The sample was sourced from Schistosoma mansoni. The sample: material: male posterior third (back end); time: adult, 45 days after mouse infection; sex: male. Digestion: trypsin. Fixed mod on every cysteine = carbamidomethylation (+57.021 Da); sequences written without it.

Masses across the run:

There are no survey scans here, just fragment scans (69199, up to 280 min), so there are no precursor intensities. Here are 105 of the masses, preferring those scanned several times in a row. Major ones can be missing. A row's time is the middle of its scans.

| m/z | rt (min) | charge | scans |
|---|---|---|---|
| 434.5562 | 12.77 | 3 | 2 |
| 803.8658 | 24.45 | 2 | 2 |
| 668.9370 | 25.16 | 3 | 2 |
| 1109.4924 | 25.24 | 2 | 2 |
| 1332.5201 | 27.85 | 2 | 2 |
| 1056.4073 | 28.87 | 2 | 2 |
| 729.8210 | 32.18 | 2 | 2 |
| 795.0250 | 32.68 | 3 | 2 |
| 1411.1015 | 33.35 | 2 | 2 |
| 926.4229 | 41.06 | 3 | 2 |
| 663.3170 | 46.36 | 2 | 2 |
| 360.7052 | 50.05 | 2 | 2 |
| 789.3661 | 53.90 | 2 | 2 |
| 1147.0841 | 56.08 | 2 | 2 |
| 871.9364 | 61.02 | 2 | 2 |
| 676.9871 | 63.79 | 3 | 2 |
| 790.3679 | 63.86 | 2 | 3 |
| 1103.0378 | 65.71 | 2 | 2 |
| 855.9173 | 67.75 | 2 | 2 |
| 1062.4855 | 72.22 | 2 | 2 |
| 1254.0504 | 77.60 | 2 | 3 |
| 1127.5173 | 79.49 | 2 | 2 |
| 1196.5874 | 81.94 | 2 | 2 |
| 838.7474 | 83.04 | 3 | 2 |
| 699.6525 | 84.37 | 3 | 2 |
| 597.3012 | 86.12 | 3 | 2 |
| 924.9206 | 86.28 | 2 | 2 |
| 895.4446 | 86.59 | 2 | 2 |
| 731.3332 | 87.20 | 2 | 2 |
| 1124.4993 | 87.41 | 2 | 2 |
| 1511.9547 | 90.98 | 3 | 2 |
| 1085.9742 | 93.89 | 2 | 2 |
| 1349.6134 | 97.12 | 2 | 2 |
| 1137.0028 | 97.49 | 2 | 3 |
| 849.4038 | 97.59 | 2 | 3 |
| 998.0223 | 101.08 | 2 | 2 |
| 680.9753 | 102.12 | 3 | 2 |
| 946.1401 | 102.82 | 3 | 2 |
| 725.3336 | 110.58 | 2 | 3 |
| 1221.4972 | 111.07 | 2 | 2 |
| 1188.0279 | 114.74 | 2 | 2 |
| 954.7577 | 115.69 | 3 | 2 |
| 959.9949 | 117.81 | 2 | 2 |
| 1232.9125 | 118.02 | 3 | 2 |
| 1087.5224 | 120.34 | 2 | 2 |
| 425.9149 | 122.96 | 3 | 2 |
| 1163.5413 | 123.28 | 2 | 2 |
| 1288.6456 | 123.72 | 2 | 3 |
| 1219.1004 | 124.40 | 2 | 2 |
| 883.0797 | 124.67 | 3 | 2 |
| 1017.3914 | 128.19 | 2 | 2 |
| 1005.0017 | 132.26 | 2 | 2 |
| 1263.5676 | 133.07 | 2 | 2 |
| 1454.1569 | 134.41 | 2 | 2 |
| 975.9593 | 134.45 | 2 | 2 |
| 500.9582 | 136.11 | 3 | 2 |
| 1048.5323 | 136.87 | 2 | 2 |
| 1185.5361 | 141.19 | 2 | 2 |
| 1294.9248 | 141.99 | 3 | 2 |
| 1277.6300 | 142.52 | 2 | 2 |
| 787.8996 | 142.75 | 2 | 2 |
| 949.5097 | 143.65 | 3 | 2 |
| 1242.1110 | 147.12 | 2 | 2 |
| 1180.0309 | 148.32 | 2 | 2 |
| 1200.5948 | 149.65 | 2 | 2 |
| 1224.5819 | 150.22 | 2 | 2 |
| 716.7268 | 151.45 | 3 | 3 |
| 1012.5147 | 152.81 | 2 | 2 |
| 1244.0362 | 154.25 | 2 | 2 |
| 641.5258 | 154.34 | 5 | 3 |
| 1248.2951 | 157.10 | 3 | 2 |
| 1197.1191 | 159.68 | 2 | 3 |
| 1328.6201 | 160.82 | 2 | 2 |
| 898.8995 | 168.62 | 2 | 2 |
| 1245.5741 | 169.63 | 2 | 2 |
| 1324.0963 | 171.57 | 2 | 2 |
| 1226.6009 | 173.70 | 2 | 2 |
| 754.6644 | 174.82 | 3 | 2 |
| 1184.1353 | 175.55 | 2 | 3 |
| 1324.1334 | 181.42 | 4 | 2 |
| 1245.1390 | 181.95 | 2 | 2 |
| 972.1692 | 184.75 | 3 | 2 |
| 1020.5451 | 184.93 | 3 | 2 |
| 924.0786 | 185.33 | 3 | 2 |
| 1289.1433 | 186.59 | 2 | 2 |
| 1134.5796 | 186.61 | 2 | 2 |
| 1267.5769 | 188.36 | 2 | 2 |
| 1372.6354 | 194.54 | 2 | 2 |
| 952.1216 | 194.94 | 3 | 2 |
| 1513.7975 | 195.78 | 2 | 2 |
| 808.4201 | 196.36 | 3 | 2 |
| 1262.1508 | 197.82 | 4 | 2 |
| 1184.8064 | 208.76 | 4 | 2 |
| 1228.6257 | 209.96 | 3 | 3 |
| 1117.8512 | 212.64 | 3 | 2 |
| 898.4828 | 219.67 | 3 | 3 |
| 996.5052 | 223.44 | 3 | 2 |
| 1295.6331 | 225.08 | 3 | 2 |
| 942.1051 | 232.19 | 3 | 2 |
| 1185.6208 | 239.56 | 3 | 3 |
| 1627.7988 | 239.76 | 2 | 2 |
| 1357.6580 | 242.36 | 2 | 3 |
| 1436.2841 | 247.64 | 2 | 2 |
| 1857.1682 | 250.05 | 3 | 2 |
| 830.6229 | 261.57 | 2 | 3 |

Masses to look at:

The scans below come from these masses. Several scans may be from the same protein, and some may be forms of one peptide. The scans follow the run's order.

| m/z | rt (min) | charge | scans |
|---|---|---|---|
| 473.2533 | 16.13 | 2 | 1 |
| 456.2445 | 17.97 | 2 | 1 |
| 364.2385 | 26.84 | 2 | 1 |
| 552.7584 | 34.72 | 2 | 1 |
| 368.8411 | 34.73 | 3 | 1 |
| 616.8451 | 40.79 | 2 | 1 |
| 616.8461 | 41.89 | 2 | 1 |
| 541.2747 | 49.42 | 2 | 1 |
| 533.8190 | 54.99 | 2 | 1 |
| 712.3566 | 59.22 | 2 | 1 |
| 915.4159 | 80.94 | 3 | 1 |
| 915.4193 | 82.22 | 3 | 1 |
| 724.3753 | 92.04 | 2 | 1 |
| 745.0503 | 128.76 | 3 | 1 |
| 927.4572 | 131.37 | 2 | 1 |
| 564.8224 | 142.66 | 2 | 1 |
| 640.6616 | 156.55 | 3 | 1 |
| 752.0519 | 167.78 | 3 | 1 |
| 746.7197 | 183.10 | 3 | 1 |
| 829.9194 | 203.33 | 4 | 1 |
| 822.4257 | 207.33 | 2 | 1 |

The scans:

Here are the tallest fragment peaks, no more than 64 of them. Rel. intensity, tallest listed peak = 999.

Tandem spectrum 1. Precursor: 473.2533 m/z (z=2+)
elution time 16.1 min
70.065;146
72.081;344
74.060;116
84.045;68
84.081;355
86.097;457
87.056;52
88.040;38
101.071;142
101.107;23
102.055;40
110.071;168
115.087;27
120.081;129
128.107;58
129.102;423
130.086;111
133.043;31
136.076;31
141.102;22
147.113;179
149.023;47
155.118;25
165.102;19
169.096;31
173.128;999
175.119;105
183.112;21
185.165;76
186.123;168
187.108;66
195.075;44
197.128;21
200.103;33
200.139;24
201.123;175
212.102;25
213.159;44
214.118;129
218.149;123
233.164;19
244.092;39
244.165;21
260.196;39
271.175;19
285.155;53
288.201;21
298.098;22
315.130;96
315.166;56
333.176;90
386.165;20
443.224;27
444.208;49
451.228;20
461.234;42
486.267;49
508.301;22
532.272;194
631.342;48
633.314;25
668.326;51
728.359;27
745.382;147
Interpreted peaks: 147.11 y1 +K | 218.15 y2 +A | 333.18 y3 +D | 461.23 y4 +Q | 532.27 y5 +A | 631.34 y6 +V | 745.38 y7 +N | 201.12 b2 +TV | 315.17 b3 +N | 728.36 b7 | 129.10 y1-18 | 130.09 y1-17 | 200.14 y2-18 | 443.22 y4-18 | 444.21 y4-17 | 183.11 b2-18 | 74.06 a1 | 173.13 a2 | 186.12 internal-VN-28 | 200.10 internal-AQ | 214.12 internal-VN | 244.09 internal-QD | 285.16 internal-NVA | 315.13 internal-AQD | 386.17 internal-AQDA | 72.08 imm. V | 84.05 imm. Q-17 | 84.08 imm. K-17 | 87.06 imm. N | 88.04 imm. D | 101.07 imm. Q | 101.11 imm. K
Match: TVNVAQDAK
Assignment confidence: 99%
Source protein: Putative tumor protein d52 (A0A3Q0KH19)

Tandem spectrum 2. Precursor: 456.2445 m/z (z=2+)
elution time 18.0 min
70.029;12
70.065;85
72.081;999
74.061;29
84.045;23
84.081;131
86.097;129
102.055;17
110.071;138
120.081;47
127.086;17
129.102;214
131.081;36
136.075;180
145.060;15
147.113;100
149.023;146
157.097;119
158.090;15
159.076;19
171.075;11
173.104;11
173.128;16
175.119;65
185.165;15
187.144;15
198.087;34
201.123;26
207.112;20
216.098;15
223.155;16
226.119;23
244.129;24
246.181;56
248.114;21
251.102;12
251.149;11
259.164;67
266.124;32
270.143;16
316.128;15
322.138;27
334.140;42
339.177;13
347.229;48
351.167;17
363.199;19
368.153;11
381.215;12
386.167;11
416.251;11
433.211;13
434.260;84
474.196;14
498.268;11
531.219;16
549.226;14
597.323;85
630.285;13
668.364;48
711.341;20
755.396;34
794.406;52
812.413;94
Interpreted peaks: 147.11 y1 +K | 246.18 y2 +V | 347.23 y3 +T | 434.26 y4 +S | 597.32 y5 +Y | 668.36 y6 +A | 755.40 y7 +S | 812.41 y8 +G | 157.10 b2 +VG | 244.13 b3 +S | 416.25 y4-18 | 794.41 y8-18 | 226.12 b3-18 | 129.10 a2 | 131.08 internal-SA-28 | 145.06 internal-GS | 159.08 internal-SA | 173.13 internal-TV-28 | 198.09 internal-GSA-18 | 201.12 internal-TV | 216.10 internal-GSA | 251.10 internal-YS | 322.14 internal-SAY | 72.08 imm. V | 74.06 imm. T | 84.08 imm. K-17 | 136.08 imm. Y
Match: VGSAYSTVK
Assignment confidence: 99%
Source protein: Putative tumor protein d52 (A0A3Q0KH19)

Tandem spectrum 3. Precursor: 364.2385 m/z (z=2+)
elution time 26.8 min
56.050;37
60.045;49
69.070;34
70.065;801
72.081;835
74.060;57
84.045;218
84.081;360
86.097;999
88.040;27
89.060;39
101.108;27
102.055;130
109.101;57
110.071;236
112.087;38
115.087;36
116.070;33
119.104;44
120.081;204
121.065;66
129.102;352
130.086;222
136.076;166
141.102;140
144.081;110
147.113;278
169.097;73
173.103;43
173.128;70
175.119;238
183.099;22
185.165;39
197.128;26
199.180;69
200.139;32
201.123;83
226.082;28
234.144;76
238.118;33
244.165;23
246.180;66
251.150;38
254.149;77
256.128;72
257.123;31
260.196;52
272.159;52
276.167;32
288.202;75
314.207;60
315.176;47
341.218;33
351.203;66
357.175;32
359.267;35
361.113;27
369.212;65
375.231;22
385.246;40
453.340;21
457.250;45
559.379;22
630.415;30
Interpreted peaks: 147.11 y1 +K | 246.18 y2 +V | 359.27 y3 +L | 559.38 y5 +SI | 630.42 y6 +A | 169.10 b2 +PA | 256.13 b3 +S | 369.21 b4 +I | 129.10 y1-18 | 130.09 y1-17 | 238.12 b3-18 | 351.20 b4-18 | 141.10 a2 | 341.22 a4 | 173.13 internal-SI-28 | 201.12 internal-SI | 254.15 internal-ASI-18 | 272.16 internal-ASI | 314.21 internal-SIL | 385.25 internal-ASIL | 60.05 imm. S | 70.07 imm. P | 72.08 imm. V | 84.08 imm. K-17 | 86.10 imm. L/I | 101.11 imm. K
Match: PASILVK
Assignment confidence: 80%

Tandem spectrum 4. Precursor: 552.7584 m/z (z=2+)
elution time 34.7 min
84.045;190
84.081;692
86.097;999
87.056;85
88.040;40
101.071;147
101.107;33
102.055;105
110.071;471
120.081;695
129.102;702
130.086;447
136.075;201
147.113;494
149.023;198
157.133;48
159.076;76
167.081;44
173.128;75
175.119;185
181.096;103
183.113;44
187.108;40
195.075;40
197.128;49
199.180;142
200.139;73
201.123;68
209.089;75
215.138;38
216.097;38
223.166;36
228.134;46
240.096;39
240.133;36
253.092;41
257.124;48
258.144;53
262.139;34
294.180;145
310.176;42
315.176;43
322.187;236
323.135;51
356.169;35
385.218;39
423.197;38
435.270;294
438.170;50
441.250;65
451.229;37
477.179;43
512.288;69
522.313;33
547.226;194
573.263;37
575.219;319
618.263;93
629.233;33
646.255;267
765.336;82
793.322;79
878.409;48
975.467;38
Interpreted peaks: 147.11 y1 +K | 294.18 y2 +F | 441.25 y3 +F | 512.29 y4 +A | 878.41 y7 +NDH | 975.47 y8 +P | 129.10 y1-18 | 130.09 y1-17 | 209.09 b2-18 | 323.14 b3-18 | 575.22 b5-18 | 646.26 b6-18 | 793.32 b7-18 | 102.06 a1 | 356.17 internal-HAF | 438.17 internal-NDHA | 84.05 imm. E-18 | 84.08 imm. K-17 | 87.06 imm. N | 88.04 imm. D | 101.11 imm. K | 110.07 imm. H | 120.08 imm. F
Match: EPNDHAFFK
Assignment confidence: 99%
Source protein: Thimet oligopeptidase (M03 family) (G4LW91)

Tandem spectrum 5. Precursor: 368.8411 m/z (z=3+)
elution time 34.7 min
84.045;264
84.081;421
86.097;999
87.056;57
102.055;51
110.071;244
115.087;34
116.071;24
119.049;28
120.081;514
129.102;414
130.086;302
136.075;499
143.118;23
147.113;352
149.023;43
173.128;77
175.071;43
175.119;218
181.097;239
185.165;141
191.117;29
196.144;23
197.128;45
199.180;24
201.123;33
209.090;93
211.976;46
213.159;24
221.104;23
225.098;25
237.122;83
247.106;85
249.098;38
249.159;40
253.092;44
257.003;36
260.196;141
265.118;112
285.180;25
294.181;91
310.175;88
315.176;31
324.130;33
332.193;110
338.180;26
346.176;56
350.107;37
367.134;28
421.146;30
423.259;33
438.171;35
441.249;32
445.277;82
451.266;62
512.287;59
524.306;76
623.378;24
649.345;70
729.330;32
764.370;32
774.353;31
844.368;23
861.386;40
The same neutral mass as scan 4, at another charge and at about the same time. Recurring here: that scan's y1, y2, y3 and y4.
Interpreted peaks: 147.11 y1 +K | 294.18 y2 +F | 441.25 y3 +F | 512.29 y4 +A | 649.35 y5 +H | 764.37 y6 +D | 129.10 y1-18 | 130.09 y1-17 | 861.39 y7-17 | 209.09 b2-18 | 102.06 a1 | 324.13 internal-DHA | 367.13 internal-NDH | 438.17 internal-NDHA | 84.05 imm. E-18 | 84.08 imm. K-17 | 87.06 imm. N | 110.07 imm. H | 120.08 imm. F
Match: EPNDHAFFK
Assignment confidence: 99%
Source protein: Thimet oligopeptidase (M03 family) (G4LW91)

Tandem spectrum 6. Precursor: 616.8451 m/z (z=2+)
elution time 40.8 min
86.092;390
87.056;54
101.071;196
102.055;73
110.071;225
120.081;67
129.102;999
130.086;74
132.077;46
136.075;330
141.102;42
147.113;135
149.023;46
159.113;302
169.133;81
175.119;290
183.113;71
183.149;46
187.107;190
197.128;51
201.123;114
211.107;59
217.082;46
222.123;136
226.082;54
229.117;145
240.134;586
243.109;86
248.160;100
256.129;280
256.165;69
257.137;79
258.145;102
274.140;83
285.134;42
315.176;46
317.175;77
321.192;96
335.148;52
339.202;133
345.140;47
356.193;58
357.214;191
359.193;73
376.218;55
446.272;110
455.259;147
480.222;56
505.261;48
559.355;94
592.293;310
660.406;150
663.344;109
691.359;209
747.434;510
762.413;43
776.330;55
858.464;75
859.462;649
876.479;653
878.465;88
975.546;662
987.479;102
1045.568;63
Interpreted peaks: 175.12 y1 +R | 446.27 y4 +SAI | 559.36 y5 +I | 660.41 y6 +T | 747.43 y7 +S | 876.48 y8 +E | 975.55 y9 +V | 258.15 b2 +EK | 357.21 b3 +V | 858.46 y8-18 | 240.13 b2-18 | 339.20 b3-18 | 102.06 a1 | 183.11 internal-IS-18 | 201.12 internal-IS | 211.11 internal-VE-18 | 217.08 internal-ES | 229.12 internal-VE
Match: EKVESTISAIR
Assignment confidence: 99%
Source protein: Putative tumor protein d52 (A0A3Q0KH19)
Further peaks fit a co-eluting peptide: INQWVSEQTK/2 at m/z 616.82, with 147.11 y1 | 248.16 y2 | 356.19 b3 | 376.22 y3 | 505.26 y4 | 592.29 y5 | 691.36 y6

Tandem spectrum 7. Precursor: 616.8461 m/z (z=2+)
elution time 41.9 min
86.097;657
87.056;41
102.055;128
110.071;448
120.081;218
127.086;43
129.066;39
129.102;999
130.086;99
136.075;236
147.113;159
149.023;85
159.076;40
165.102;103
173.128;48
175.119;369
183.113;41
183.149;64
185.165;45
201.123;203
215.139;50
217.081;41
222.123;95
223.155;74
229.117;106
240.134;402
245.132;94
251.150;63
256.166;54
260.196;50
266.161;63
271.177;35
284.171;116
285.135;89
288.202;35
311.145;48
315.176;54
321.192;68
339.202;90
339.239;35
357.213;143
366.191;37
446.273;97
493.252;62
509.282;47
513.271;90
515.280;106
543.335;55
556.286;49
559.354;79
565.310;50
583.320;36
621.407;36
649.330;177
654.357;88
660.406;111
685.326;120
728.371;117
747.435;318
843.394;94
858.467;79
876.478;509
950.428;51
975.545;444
The same precursor as scan 6. Shared peaks include scan 6's b3, y1, y4, y5, y6, y7, y8 and y9.
Interpreted peaks: 175.12 y1 +R | 288.20 y2 +I | 446.27 y4 +SA | 559.35 y5 +I | 660.41 y6 +T | 747.44 y7 +S | 876.48 y8 +E | 975.55 y9 +V | 357.21 b3 +EKV | 271.18 y2-17 | 858.47 y8-18 | 240.13 b2-18 | 339.20 b3-18 | 102.06 a1 | 159.08 internal-SA | 173.13 internal-IS-28 | 183.11 internal-IS-18 | 201.12 internal-IS | 215.14 internal-TI | 217.08 internal-ES | 229.12 internal-VE | 86.10 imm. L/I
Match: EKVESTISAIR
Assignment confidence: 99%
Source protein: Putative tumor protein d52 (A0A3Q0KH19)

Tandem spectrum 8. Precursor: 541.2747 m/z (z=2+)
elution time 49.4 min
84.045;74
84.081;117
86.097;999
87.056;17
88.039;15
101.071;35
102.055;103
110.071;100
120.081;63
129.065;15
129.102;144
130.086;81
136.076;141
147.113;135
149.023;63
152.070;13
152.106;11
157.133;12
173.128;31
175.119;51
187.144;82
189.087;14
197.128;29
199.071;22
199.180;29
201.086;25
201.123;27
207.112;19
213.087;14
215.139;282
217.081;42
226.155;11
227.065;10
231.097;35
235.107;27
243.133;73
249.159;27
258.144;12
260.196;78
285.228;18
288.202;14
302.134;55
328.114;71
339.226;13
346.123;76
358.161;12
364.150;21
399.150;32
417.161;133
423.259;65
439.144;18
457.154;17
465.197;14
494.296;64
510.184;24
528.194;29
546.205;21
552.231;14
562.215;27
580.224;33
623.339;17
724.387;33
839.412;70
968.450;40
Interpreted peaks: 147.11 y1 +K | 260.20 y2 +I | 423.26 y3 +Y | 494.30 y4 +A | 623.34 y5 +E | 724.39 y6 +T | 839.41 y7 +D | 968.45 y8 +E | 243.13 b2 +LE | 358.16 b3 +D | 129.10 y1-18 | 130.09 y1-17 | 215.14 a2 | 189.09 internal-DT-28 | 199.07 internal-DT-18 | 201.09 internal-EA | 207.11 internal-AY-28 | 213.09 internal-TE-18 | 217.08 internal-DT | 231.10 internal-TE | 235.11 internal-AY | 302.13 internal-TEA | 328.11 internal-EDT-18 | 346.12 internal-EDT | 364.15 internal-EAY | 417.16 internal-DTEA | 465.20 internal-TEAY | 84.05 imm. E-18 | 84.08 imm. K-17 | 86.10 imm. L/I | 88.04 imm. D | 102.06 imm. E | 136.08 imm. Y
Match: LEDTEAYIK
Assignment confidence: 99%
Source protein: Putative tumor protein d52 (A0A3Q0KH19)

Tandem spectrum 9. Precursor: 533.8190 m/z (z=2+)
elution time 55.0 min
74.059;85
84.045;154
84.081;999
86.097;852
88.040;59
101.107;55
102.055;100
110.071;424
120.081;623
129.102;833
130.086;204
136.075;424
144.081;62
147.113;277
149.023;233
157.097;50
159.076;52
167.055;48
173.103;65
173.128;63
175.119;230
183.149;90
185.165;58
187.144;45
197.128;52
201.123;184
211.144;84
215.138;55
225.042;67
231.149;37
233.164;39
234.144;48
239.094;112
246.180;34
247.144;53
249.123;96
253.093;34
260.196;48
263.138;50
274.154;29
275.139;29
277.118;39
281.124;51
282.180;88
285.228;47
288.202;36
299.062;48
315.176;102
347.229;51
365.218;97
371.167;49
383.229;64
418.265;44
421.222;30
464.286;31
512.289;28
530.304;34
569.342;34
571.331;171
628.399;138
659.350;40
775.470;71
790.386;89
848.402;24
Interpreted peaks: 147.11 y1 +K | 246.18 y2 +V | 347.23 y3 +T | 418.27 y4 +A | 628.40 y6 +PL | 775.47 y7 +F | 129.10 y1-18 | 130.09 y1-17 | 201.12 y4-17^2+ | 274.15 b2-18 | 275.14 b2-17 | 421.22 b3-18 | 101.11 a1 | 282.18 internal-PLA | 383.23 internal-PLAT | 74.06 imm. T | 84.08 imm. K-17 | 86.10 imm. L/I | 120.08 imm. F | 136.08 imm. Y
Match: KYFPLATVK
Assignment confidence: 99%
Source protein: Thimet oligopeptidase (M03 family) (G4LW91)

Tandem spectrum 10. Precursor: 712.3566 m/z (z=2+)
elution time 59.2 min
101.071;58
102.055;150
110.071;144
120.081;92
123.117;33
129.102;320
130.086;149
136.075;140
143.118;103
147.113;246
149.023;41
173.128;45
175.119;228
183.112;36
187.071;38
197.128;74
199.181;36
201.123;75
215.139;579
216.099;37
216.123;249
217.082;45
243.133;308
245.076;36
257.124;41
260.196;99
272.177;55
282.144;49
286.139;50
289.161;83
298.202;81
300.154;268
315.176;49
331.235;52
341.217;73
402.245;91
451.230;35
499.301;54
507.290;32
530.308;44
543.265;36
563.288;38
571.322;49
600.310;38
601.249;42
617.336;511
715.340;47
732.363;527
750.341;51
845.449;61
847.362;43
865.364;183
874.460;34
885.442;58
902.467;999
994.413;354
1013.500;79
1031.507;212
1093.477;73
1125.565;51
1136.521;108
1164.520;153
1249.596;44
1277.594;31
Interpreted peaks: 147.11 y1 +K | 260.20 y2 +L | 331.24 y3 +A | 750.34 b6 | 865.36 b7 +D | 994.41 b8 +E | 1093.48 b9 +V | 1164.52 b10 +A | 1277.59 b11 +L | 129.10 y1-18 | 130.09 y1-17 | 847.36 b7-18 | 102.06 a1 | 1136.52 a10 | 1249.60 a11 | 282.14 internal-EVA-18 | 300.15 internal-EVA | 136.08 imm. Y
Match: ERDYSVDEVALK
Assignment confidence: 98%
Source protein: Thimet oligopeptidase (M03 family) (G4LW91)

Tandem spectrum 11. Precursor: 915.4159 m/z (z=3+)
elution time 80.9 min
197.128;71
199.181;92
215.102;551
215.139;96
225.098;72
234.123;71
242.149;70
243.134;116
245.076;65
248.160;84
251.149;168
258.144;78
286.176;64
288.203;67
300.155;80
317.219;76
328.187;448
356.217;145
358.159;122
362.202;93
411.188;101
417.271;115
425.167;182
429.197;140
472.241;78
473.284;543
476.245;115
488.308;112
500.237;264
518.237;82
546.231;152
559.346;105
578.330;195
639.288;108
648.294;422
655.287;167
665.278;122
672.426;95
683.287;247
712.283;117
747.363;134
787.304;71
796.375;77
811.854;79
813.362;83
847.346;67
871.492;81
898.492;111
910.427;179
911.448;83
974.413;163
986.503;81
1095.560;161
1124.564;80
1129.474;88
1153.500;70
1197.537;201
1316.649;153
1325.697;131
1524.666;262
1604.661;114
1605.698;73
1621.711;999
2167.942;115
Interpreted peaks: 248.16 y2 +TK | 362.20 y3 +N | 476.25 y4 +N | 648.29 y6 +GN[Deamidated] | 747.36 y7 +V | 910.43 y8 +Y | 1197.54 y11 +GTE | 1621.71 y15 | 215.10 b2 +DV | 328.19 b3 +I | 578.33 b5 +IH | 986.50 b9 | 1604.66 y15-17 | 225.10 internal-HS | 251.15 internal-IH | 425.17 internal-PPDD
Match: DVIIHSTYGHPPDDGTEYVGN[Deamidated]NNTK
Assignment confidence: 90%
Other possibilities: DVIIHSTYGHPPDDGTEYVGNN[Deamidated]NTK 5%
Source protein: Putative tumor protein d52 (A0A3Q0KH19)

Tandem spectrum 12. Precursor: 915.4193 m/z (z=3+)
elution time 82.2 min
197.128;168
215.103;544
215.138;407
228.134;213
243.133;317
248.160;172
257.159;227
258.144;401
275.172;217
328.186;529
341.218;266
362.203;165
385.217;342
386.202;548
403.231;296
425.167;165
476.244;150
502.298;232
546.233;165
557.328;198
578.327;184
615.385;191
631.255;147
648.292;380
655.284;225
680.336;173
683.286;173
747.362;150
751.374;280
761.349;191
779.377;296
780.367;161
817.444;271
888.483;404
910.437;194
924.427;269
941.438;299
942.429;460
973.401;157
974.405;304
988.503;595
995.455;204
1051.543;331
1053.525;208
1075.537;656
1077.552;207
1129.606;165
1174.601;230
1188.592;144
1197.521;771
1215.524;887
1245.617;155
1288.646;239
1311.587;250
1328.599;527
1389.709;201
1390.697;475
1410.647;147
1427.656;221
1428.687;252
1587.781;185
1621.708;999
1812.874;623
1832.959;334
The same precursor as scan 11. The peaks in common include scan 11's b3, b5, y2, y3, y4, y6, y7 and y15.
Interpreted peaks: 248.16 y2 +TK | 362.20 y3 +N | 476.24 y4 +N | 648.29 y6 +GN[Deamidated] | 747.36 y7 +V | 1621.71 y15 | 215.10 b2 +DV | 328.19 b3 +I | 578.33 b5 +IH | 425.17 internal-PPDD
Match: DVIIHSTYGHPPDDGTEYVGN[Deamidated]NNTK
Assignment confidence: 75%
Other possibilities: DVIIHSTYGHPPDDGTEYVGNN[Deamidated]NTK 15%
Source protein: Putative tumor protein d52 (A0A3Q0KH19)

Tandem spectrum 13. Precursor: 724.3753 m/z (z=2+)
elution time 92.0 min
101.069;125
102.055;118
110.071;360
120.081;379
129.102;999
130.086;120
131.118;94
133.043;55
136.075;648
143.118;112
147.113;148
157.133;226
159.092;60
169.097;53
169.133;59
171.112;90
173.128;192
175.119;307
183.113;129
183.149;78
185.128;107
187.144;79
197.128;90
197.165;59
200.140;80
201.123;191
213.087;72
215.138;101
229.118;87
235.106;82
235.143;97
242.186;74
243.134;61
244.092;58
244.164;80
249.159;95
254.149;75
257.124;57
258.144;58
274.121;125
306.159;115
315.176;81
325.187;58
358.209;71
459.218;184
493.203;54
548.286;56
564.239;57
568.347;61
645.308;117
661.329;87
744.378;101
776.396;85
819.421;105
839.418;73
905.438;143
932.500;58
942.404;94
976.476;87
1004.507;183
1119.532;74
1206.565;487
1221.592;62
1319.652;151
Interpreted peaks: 175.12 y1 +R | 306.16 y2 +M | 548.29 y4 +LE | 776.40 y6 +VE | 905.44 y7 +E | 1004.51 y8 +V | 1119.53 y9 +D | 1206.57 y10 +S | 1319.65 y11 +L | 242.19 b2 +KL | 102.06 imm. E
Match: KLSDVEVELEMR
Assignment confidence: 99%
Source protein: Thimet oligopeptidase (M03 family) (G4LW91)

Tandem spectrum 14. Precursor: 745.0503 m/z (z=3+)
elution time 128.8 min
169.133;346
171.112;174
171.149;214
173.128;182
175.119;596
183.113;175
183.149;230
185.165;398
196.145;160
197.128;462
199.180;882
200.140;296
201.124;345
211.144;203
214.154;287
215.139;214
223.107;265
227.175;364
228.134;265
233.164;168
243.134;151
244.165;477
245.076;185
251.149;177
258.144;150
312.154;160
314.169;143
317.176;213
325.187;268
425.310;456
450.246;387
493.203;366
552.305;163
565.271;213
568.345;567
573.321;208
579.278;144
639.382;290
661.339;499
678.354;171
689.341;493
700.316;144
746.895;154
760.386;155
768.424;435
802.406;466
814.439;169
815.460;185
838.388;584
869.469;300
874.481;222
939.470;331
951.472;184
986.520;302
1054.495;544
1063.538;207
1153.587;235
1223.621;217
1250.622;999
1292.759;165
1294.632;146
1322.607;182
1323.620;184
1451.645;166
Interpreted peaks: 175.12 y1 +R | 450.25 y3 +FQ | 565.27 y4 +D | 678.35 y5 +I | 838.39 y6 +C | 951.47 y7 +L | 1322.61 y10 +ENQ | 1451.65 y11 +E | 939.47 y15^2+ | 227.18 b2 +LI | 661.34 y5-17 | 199.18 a2 | 314.17 internal-IEA | 1323.62 y10 iso1
Match: LIEALNKEENQLCIDFQR
Assignment confidence: 99%
Source protein: Thimet oligopeptidase (M03 family) (G4LW91)

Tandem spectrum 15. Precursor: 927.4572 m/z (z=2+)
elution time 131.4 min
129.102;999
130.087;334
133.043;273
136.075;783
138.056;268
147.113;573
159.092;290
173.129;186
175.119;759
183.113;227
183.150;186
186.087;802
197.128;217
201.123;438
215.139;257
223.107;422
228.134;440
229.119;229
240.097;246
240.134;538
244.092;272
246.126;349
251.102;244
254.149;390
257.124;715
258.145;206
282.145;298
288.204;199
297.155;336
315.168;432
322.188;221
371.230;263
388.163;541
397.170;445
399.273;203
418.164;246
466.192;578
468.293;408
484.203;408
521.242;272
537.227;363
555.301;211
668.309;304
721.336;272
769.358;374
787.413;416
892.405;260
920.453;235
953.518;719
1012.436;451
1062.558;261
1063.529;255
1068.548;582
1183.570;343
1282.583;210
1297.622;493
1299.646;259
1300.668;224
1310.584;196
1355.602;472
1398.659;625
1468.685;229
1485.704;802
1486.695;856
Interpreted peaks: 147.11 y1 +K | 468.29 y4 +HAL | 282.15 b3 +[Gln->pyro-Glu]-QGI | 397.17 b4 +D | 484.20 b5 +S | 129.10 y1-18 | 130.09 y1-17 | 466.19 b5-18 | 537.23 b6-18 | 254.15 a3 | 133.04 imm. C(cam)
Match: [Gln->pyro-Glu]-QGIDSAATCTDGIIHALK
Assignment confidence: 90%
Source protein: Family C78 non-peptidase homologue (C78 family) (A0A3Q0KJ41)

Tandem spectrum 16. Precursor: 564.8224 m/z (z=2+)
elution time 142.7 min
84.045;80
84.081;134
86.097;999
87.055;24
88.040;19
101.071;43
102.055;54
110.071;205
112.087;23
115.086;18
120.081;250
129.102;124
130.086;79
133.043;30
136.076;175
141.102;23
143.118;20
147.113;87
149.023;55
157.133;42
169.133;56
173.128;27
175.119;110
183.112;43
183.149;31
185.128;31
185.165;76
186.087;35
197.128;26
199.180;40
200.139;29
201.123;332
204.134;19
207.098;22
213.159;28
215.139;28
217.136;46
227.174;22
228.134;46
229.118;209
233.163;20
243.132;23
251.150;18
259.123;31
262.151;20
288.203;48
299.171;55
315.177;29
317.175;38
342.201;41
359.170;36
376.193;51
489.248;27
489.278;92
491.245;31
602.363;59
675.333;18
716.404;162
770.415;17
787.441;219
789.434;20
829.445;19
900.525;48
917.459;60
Interpreted peaks: 175.12 y1 +R | 262.15 y2 +S | 376.19 y3 +N | 489.28 y4 +I | 602.36 y5 +L | 716.40 y6 +N | 787.44 y7 +A | 900.53 y8 +L | 229.12 b2 +DL | 342.20 b3 +L | 359.17 y3-17 | 770.42 y7-17 | 88.04 a1 | 201.12 a2 | 157.13 internal-LA-28 | 185.13 internal-LA | 186.09 internal-AN | 199.18 internal-LL-28 | 200.14 internal-NL-28 | 227.17 internal-LL | 228.13 internal-NL | 299.17 internal-LAN | 86.10 imm. L/I | 87.06 imm. N | 112.09 imm. R-17
Match: DLLANLINSR
Assignment confidence: 99%
Source protein: Thimet oligopeptidase (M03 family) (G4LW91)

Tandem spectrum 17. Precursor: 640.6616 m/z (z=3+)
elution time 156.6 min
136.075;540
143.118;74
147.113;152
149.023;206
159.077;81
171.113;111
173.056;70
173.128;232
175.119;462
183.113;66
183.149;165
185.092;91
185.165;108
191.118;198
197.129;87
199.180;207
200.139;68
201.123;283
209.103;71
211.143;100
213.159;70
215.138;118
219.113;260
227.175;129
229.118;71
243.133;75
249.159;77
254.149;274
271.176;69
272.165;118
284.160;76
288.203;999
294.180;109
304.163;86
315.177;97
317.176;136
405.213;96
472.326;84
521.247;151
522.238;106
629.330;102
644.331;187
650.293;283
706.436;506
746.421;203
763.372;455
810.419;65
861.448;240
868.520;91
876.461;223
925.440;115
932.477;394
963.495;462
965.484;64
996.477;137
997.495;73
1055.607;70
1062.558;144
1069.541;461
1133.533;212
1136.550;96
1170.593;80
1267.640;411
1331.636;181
Interpreted peaks: 175.12 y1 +R | 288.20 y2 +L | 810.42 y6 | 925.44 y7 +D | 996.48 y8 +A | 1133.53 y9 +H | 1331.64 y11 +PT | 159.08 b2 +AS | 272.17 b3 +I | 271.18 y2-17 | 746.42 y6-64 | 861.45 y7-64 | 932.48 y8-64 | 1069.54 y9-64 | 1170.59 y10-64 | 1267.64 y11-64 | 254.15 b3-18
Match: ASILGFPTHADFM[Oxidation]LDLR
Assignment confidence: 99%
Source protein: Thimet oligopeptidase (M03 family) (G4LW91)

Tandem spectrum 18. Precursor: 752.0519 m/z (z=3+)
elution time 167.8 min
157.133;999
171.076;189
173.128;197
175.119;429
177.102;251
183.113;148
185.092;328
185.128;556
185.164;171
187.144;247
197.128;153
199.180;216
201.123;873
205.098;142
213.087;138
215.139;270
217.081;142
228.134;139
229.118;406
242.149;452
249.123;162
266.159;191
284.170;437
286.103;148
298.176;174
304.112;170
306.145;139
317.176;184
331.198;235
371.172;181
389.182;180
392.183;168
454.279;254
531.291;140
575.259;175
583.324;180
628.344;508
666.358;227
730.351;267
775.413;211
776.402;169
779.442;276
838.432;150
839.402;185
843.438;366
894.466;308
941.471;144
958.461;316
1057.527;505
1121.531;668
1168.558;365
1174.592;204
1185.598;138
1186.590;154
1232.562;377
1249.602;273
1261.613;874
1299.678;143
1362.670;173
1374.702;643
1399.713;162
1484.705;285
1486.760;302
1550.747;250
Interpreted peaks: 284.17 y2 +HK | 454.28 y4 +GI | 583.32 y5 +E | 730.35 y6 +M[Oxidation] | 843.44 y7 +L | 958.46 y8 +D | 1121.53 y9 +Y | 1249.60 y10 +Q | 1362.67 y11 +L | 1550.75 y13 +ST | 185.13 b2 +AL | 242.15 b3 +G | 266.16 y2-18 | 666.36 y6-64 | 779.44 y7-64 | 894.47 y8-64 | 1057.53 y9-64 | 1232.56 y10-17 | 1399.71 y12-64 | 1486.76 y13-64 | 157.13 a2 | 306.15 internal-GFT | 392.18 internal-YDL
Match: ALGFTTLSTLQYDLM[Oxidation]EGIHK
Assignment confidence: 99%
Source protein: Putative tumor protein d52 (A0A3Q0KH19)

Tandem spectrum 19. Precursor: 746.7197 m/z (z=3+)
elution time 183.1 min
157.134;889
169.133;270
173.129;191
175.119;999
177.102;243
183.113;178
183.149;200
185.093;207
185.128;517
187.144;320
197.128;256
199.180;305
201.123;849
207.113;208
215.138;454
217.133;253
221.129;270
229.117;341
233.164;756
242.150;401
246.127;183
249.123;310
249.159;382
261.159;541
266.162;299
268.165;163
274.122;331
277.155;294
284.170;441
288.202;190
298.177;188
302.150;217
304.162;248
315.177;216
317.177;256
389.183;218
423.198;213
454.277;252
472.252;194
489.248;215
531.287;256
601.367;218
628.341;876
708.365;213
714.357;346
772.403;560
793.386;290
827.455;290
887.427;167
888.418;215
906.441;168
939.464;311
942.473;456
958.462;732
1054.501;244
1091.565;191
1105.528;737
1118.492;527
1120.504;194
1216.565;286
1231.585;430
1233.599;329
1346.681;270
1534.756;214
Relative to scan 18, the neutral mass is about 16.00 Da lighter. Shared peaks include that scan's b2, b3, y2 and y4. Moved by the same mass: scan 18's y6 to 714.36, y7 to 827.46, y8 to 942.47, y9 to 1105.53, y10 to 1233.60.
Interpreted peaks: 284.17 y2 +HK | 454.28 y4 +GI | 714.36 y6 +ME | 827.46 y7 +L | 942.47 y8 +D | 1105.53 y9 +Y | 1233.60 y10 +Q | 1346.68 y11 +L | 1534.76 y13 +ST | 185.13 b2 +AL | 242.15 b3 +G | 266.16 y2-18 | 1216.57 y10-17 | 472.25 b5-18 | 157.13 a2
Match: ALGFTTLSTLQYDLMEGIHK
Assignment confidence: 99%
Source protein: Putative tumor protein d52 (A0A3Q0KH19)

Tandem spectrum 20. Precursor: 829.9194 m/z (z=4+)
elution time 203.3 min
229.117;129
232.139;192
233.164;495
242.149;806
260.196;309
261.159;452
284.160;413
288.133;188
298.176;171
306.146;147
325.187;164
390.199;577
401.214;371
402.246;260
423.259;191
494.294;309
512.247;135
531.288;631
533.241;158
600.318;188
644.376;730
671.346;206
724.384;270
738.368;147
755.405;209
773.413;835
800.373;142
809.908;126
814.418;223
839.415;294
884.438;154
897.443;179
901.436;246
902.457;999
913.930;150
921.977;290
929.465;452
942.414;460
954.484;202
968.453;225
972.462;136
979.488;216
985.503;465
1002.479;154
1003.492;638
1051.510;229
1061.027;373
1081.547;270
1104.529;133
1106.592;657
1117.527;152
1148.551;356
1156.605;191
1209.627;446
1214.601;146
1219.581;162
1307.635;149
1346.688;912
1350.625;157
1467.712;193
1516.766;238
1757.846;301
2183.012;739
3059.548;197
Against scan 8, this peptide measures about 2235.11 Da heavier. Shared peaks include scan 8's y2, y3, y4, y6, y7 and y8.
Interpreted peaks: 260.20 y2 +IK | 423.26 y3 +Y | 494.29 y4 +A | 724.38 y6 +TE | 839.42 y7 +D | 968.45 y8 +E | 1081.55 y9 +L | 1209.63 y10 +K | 1346.69 y11 +H | 242.15 b3 +ALG | 814.42 y14-18^2+ | 1002.48 y17-17^2+ | 773.41 b8-18 | 288.13 internal-GFT-18 | 306.15 internal-GFT
Match: ALGFTTLSTLQYDLM[Oxidation]EGIHKLEDTEAYIK
Assignment confidence: 90%
Source protein: Putative tumor protein d52 (A0A3Q0KH19)
Further peaks fit a co-eluting peptide: FLEIYKDEAERFDTVLMDTTEELEQVR/4 at m/z 830.66, with 261.16 b2 | 390.20 b3 | 402.25 y3 | 531.29 y4 | 902.46 y7 | 1219.58 y10

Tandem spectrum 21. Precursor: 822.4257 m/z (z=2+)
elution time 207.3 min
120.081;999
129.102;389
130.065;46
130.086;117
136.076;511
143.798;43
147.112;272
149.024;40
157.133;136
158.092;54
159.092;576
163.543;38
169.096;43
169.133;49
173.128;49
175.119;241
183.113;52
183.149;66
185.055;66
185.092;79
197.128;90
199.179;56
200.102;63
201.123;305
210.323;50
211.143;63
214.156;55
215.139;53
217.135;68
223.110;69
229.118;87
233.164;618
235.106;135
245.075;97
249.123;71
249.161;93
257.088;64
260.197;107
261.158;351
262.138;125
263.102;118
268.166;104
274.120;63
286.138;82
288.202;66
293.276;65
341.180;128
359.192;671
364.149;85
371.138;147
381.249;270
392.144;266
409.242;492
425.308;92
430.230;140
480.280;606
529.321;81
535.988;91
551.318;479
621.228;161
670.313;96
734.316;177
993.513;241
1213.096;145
Interpreted peaks: 147.11 y1 +K | 262.14 y2 +D | 359.19 y3 +P | 430.23 y4 +A | 409.24 b4 | 480.28 b5 +A | 551.32 b6 +A | 129.10 y1-18 | 130.09 y1-17 | 341.18 y3-18 | 197.13 a2 | 268.17 a3 | 381.25 a4 | 274.12 internal-AAM | 120.08 imm. F
Match: [Gln->pyro-Glu]-QLAIAAMVANFTAPDK
Assignment confidence: 90%
Source protein: Thimet oligopeptidase (M03 family) (G4LW91)

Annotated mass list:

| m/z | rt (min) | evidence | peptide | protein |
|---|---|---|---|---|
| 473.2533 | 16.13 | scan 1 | TVNVAQDAK | Putative tumor protein d52 (A0A3Q0KH19) |
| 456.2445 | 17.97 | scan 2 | VGSAYSTVK | Putative tumor protein d52 (A0A3Q0KH19) |
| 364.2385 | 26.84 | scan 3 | PASILVK (uncertain) | - |
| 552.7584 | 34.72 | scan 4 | EPNDHAFFK | Thimet oligopeptidase (M03 family) (G4LW91) |
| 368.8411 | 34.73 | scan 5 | EPNDHAFFK | Thimet oligopeptidase (M03 family) (G4LW91) |
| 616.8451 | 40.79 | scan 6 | EKVESTISAIR | Putative tumor protein d52 (A0A3Q0KH19) |
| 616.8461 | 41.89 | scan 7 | EKVESTISAIR | Putative tumor protein d52 (A0A3Q0KH19) |
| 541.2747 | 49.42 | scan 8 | LEDTEAYIK | Putative tumor protein d52 (A0A3Q0KH19) |
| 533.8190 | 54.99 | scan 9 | KYFPLATVK | Thimet oligopeptidase (M03 family) (G4LW91) |
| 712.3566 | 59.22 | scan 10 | ERDYSVDEVALK | Thimet oligopeptidase (M03 family) (G4LW91) |
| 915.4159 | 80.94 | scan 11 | DVIIHSTYGHPPDDGTEYVGN[Deamidated]NNTK (site uncertain) | Putative tumor protein d52 (A0A3Q0KH19) |
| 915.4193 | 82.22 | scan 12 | DVIIHSTYGHPPDDGTEYVGN[Deamidated]NNTK (site uncertain) | Putative tumor protein d52 (A0A3Q0KH19) |
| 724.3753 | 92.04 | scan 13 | KLSDVEVELEMR | Thimet oligopeptidase (M03 family) (G4LW91) |
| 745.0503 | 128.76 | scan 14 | LIEALNKEENQLCIDFQR | Thimet oligopeptidase (M03 family) (G4LW91) |
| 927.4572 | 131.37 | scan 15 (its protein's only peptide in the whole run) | [Gln->pyro-Glu]-QGIDSAATCTDGIIHALK | Family C78 non-peptidase homologue (C78 family) (A0A3Q0KJ41) (rests on one peptide) |
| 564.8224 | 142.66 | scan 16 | DLLANLINSR | Thimet oligopeptidase (M03 family) (G4LW91) |
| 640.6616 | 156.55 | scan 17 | ASILGFPTHADFM[Oxidation]LDLR | Thimet oligopeptidase (M03 family) (G4LW91) |
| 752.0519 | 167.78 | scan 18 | ALGFTTLSTLQYDLM[Oxidation]EGIHK | Putative tumor protein d52 (A0A3Q0KH19) |
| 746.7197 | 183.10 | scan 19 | ALGFTTLSTLQYDLMEGIHK | Putative tumor protein d52 (A0A3Q0KH19) |
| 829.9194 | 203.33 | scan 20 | ALGFTTLSTLQYDLM[Oxidation]EGIHKLEDTEAYIK | Putative tumor protein d52 (A0A3Q0KH19) |
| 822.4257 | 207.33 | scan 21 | [Gln->pyro-Glu]-QLAIAAMVANFTAPDK | Thimet oligopeptidase (M03 family) (G4LW91) |

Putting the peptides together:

- Scans 1, 2, 6, 7, 8, 11, 12, 18, 19 and 20: 7 peptides of Putative tumor protein d52 (A0A3Q0KH19). These scans cover residues 59-87, 99-118, 130-138 and 162-186 of its 187 residues.
- Scans 4, 5, 9, 10, 13, 14, 16, 17 and 21: 8 peptides of Thimet oligopeptidase (M03 family) (G4LW91). These scans cover residues 86-97, 144-161, 248-264, 327-347, 441-456, 532-541 and 667-675 of its 682 residues.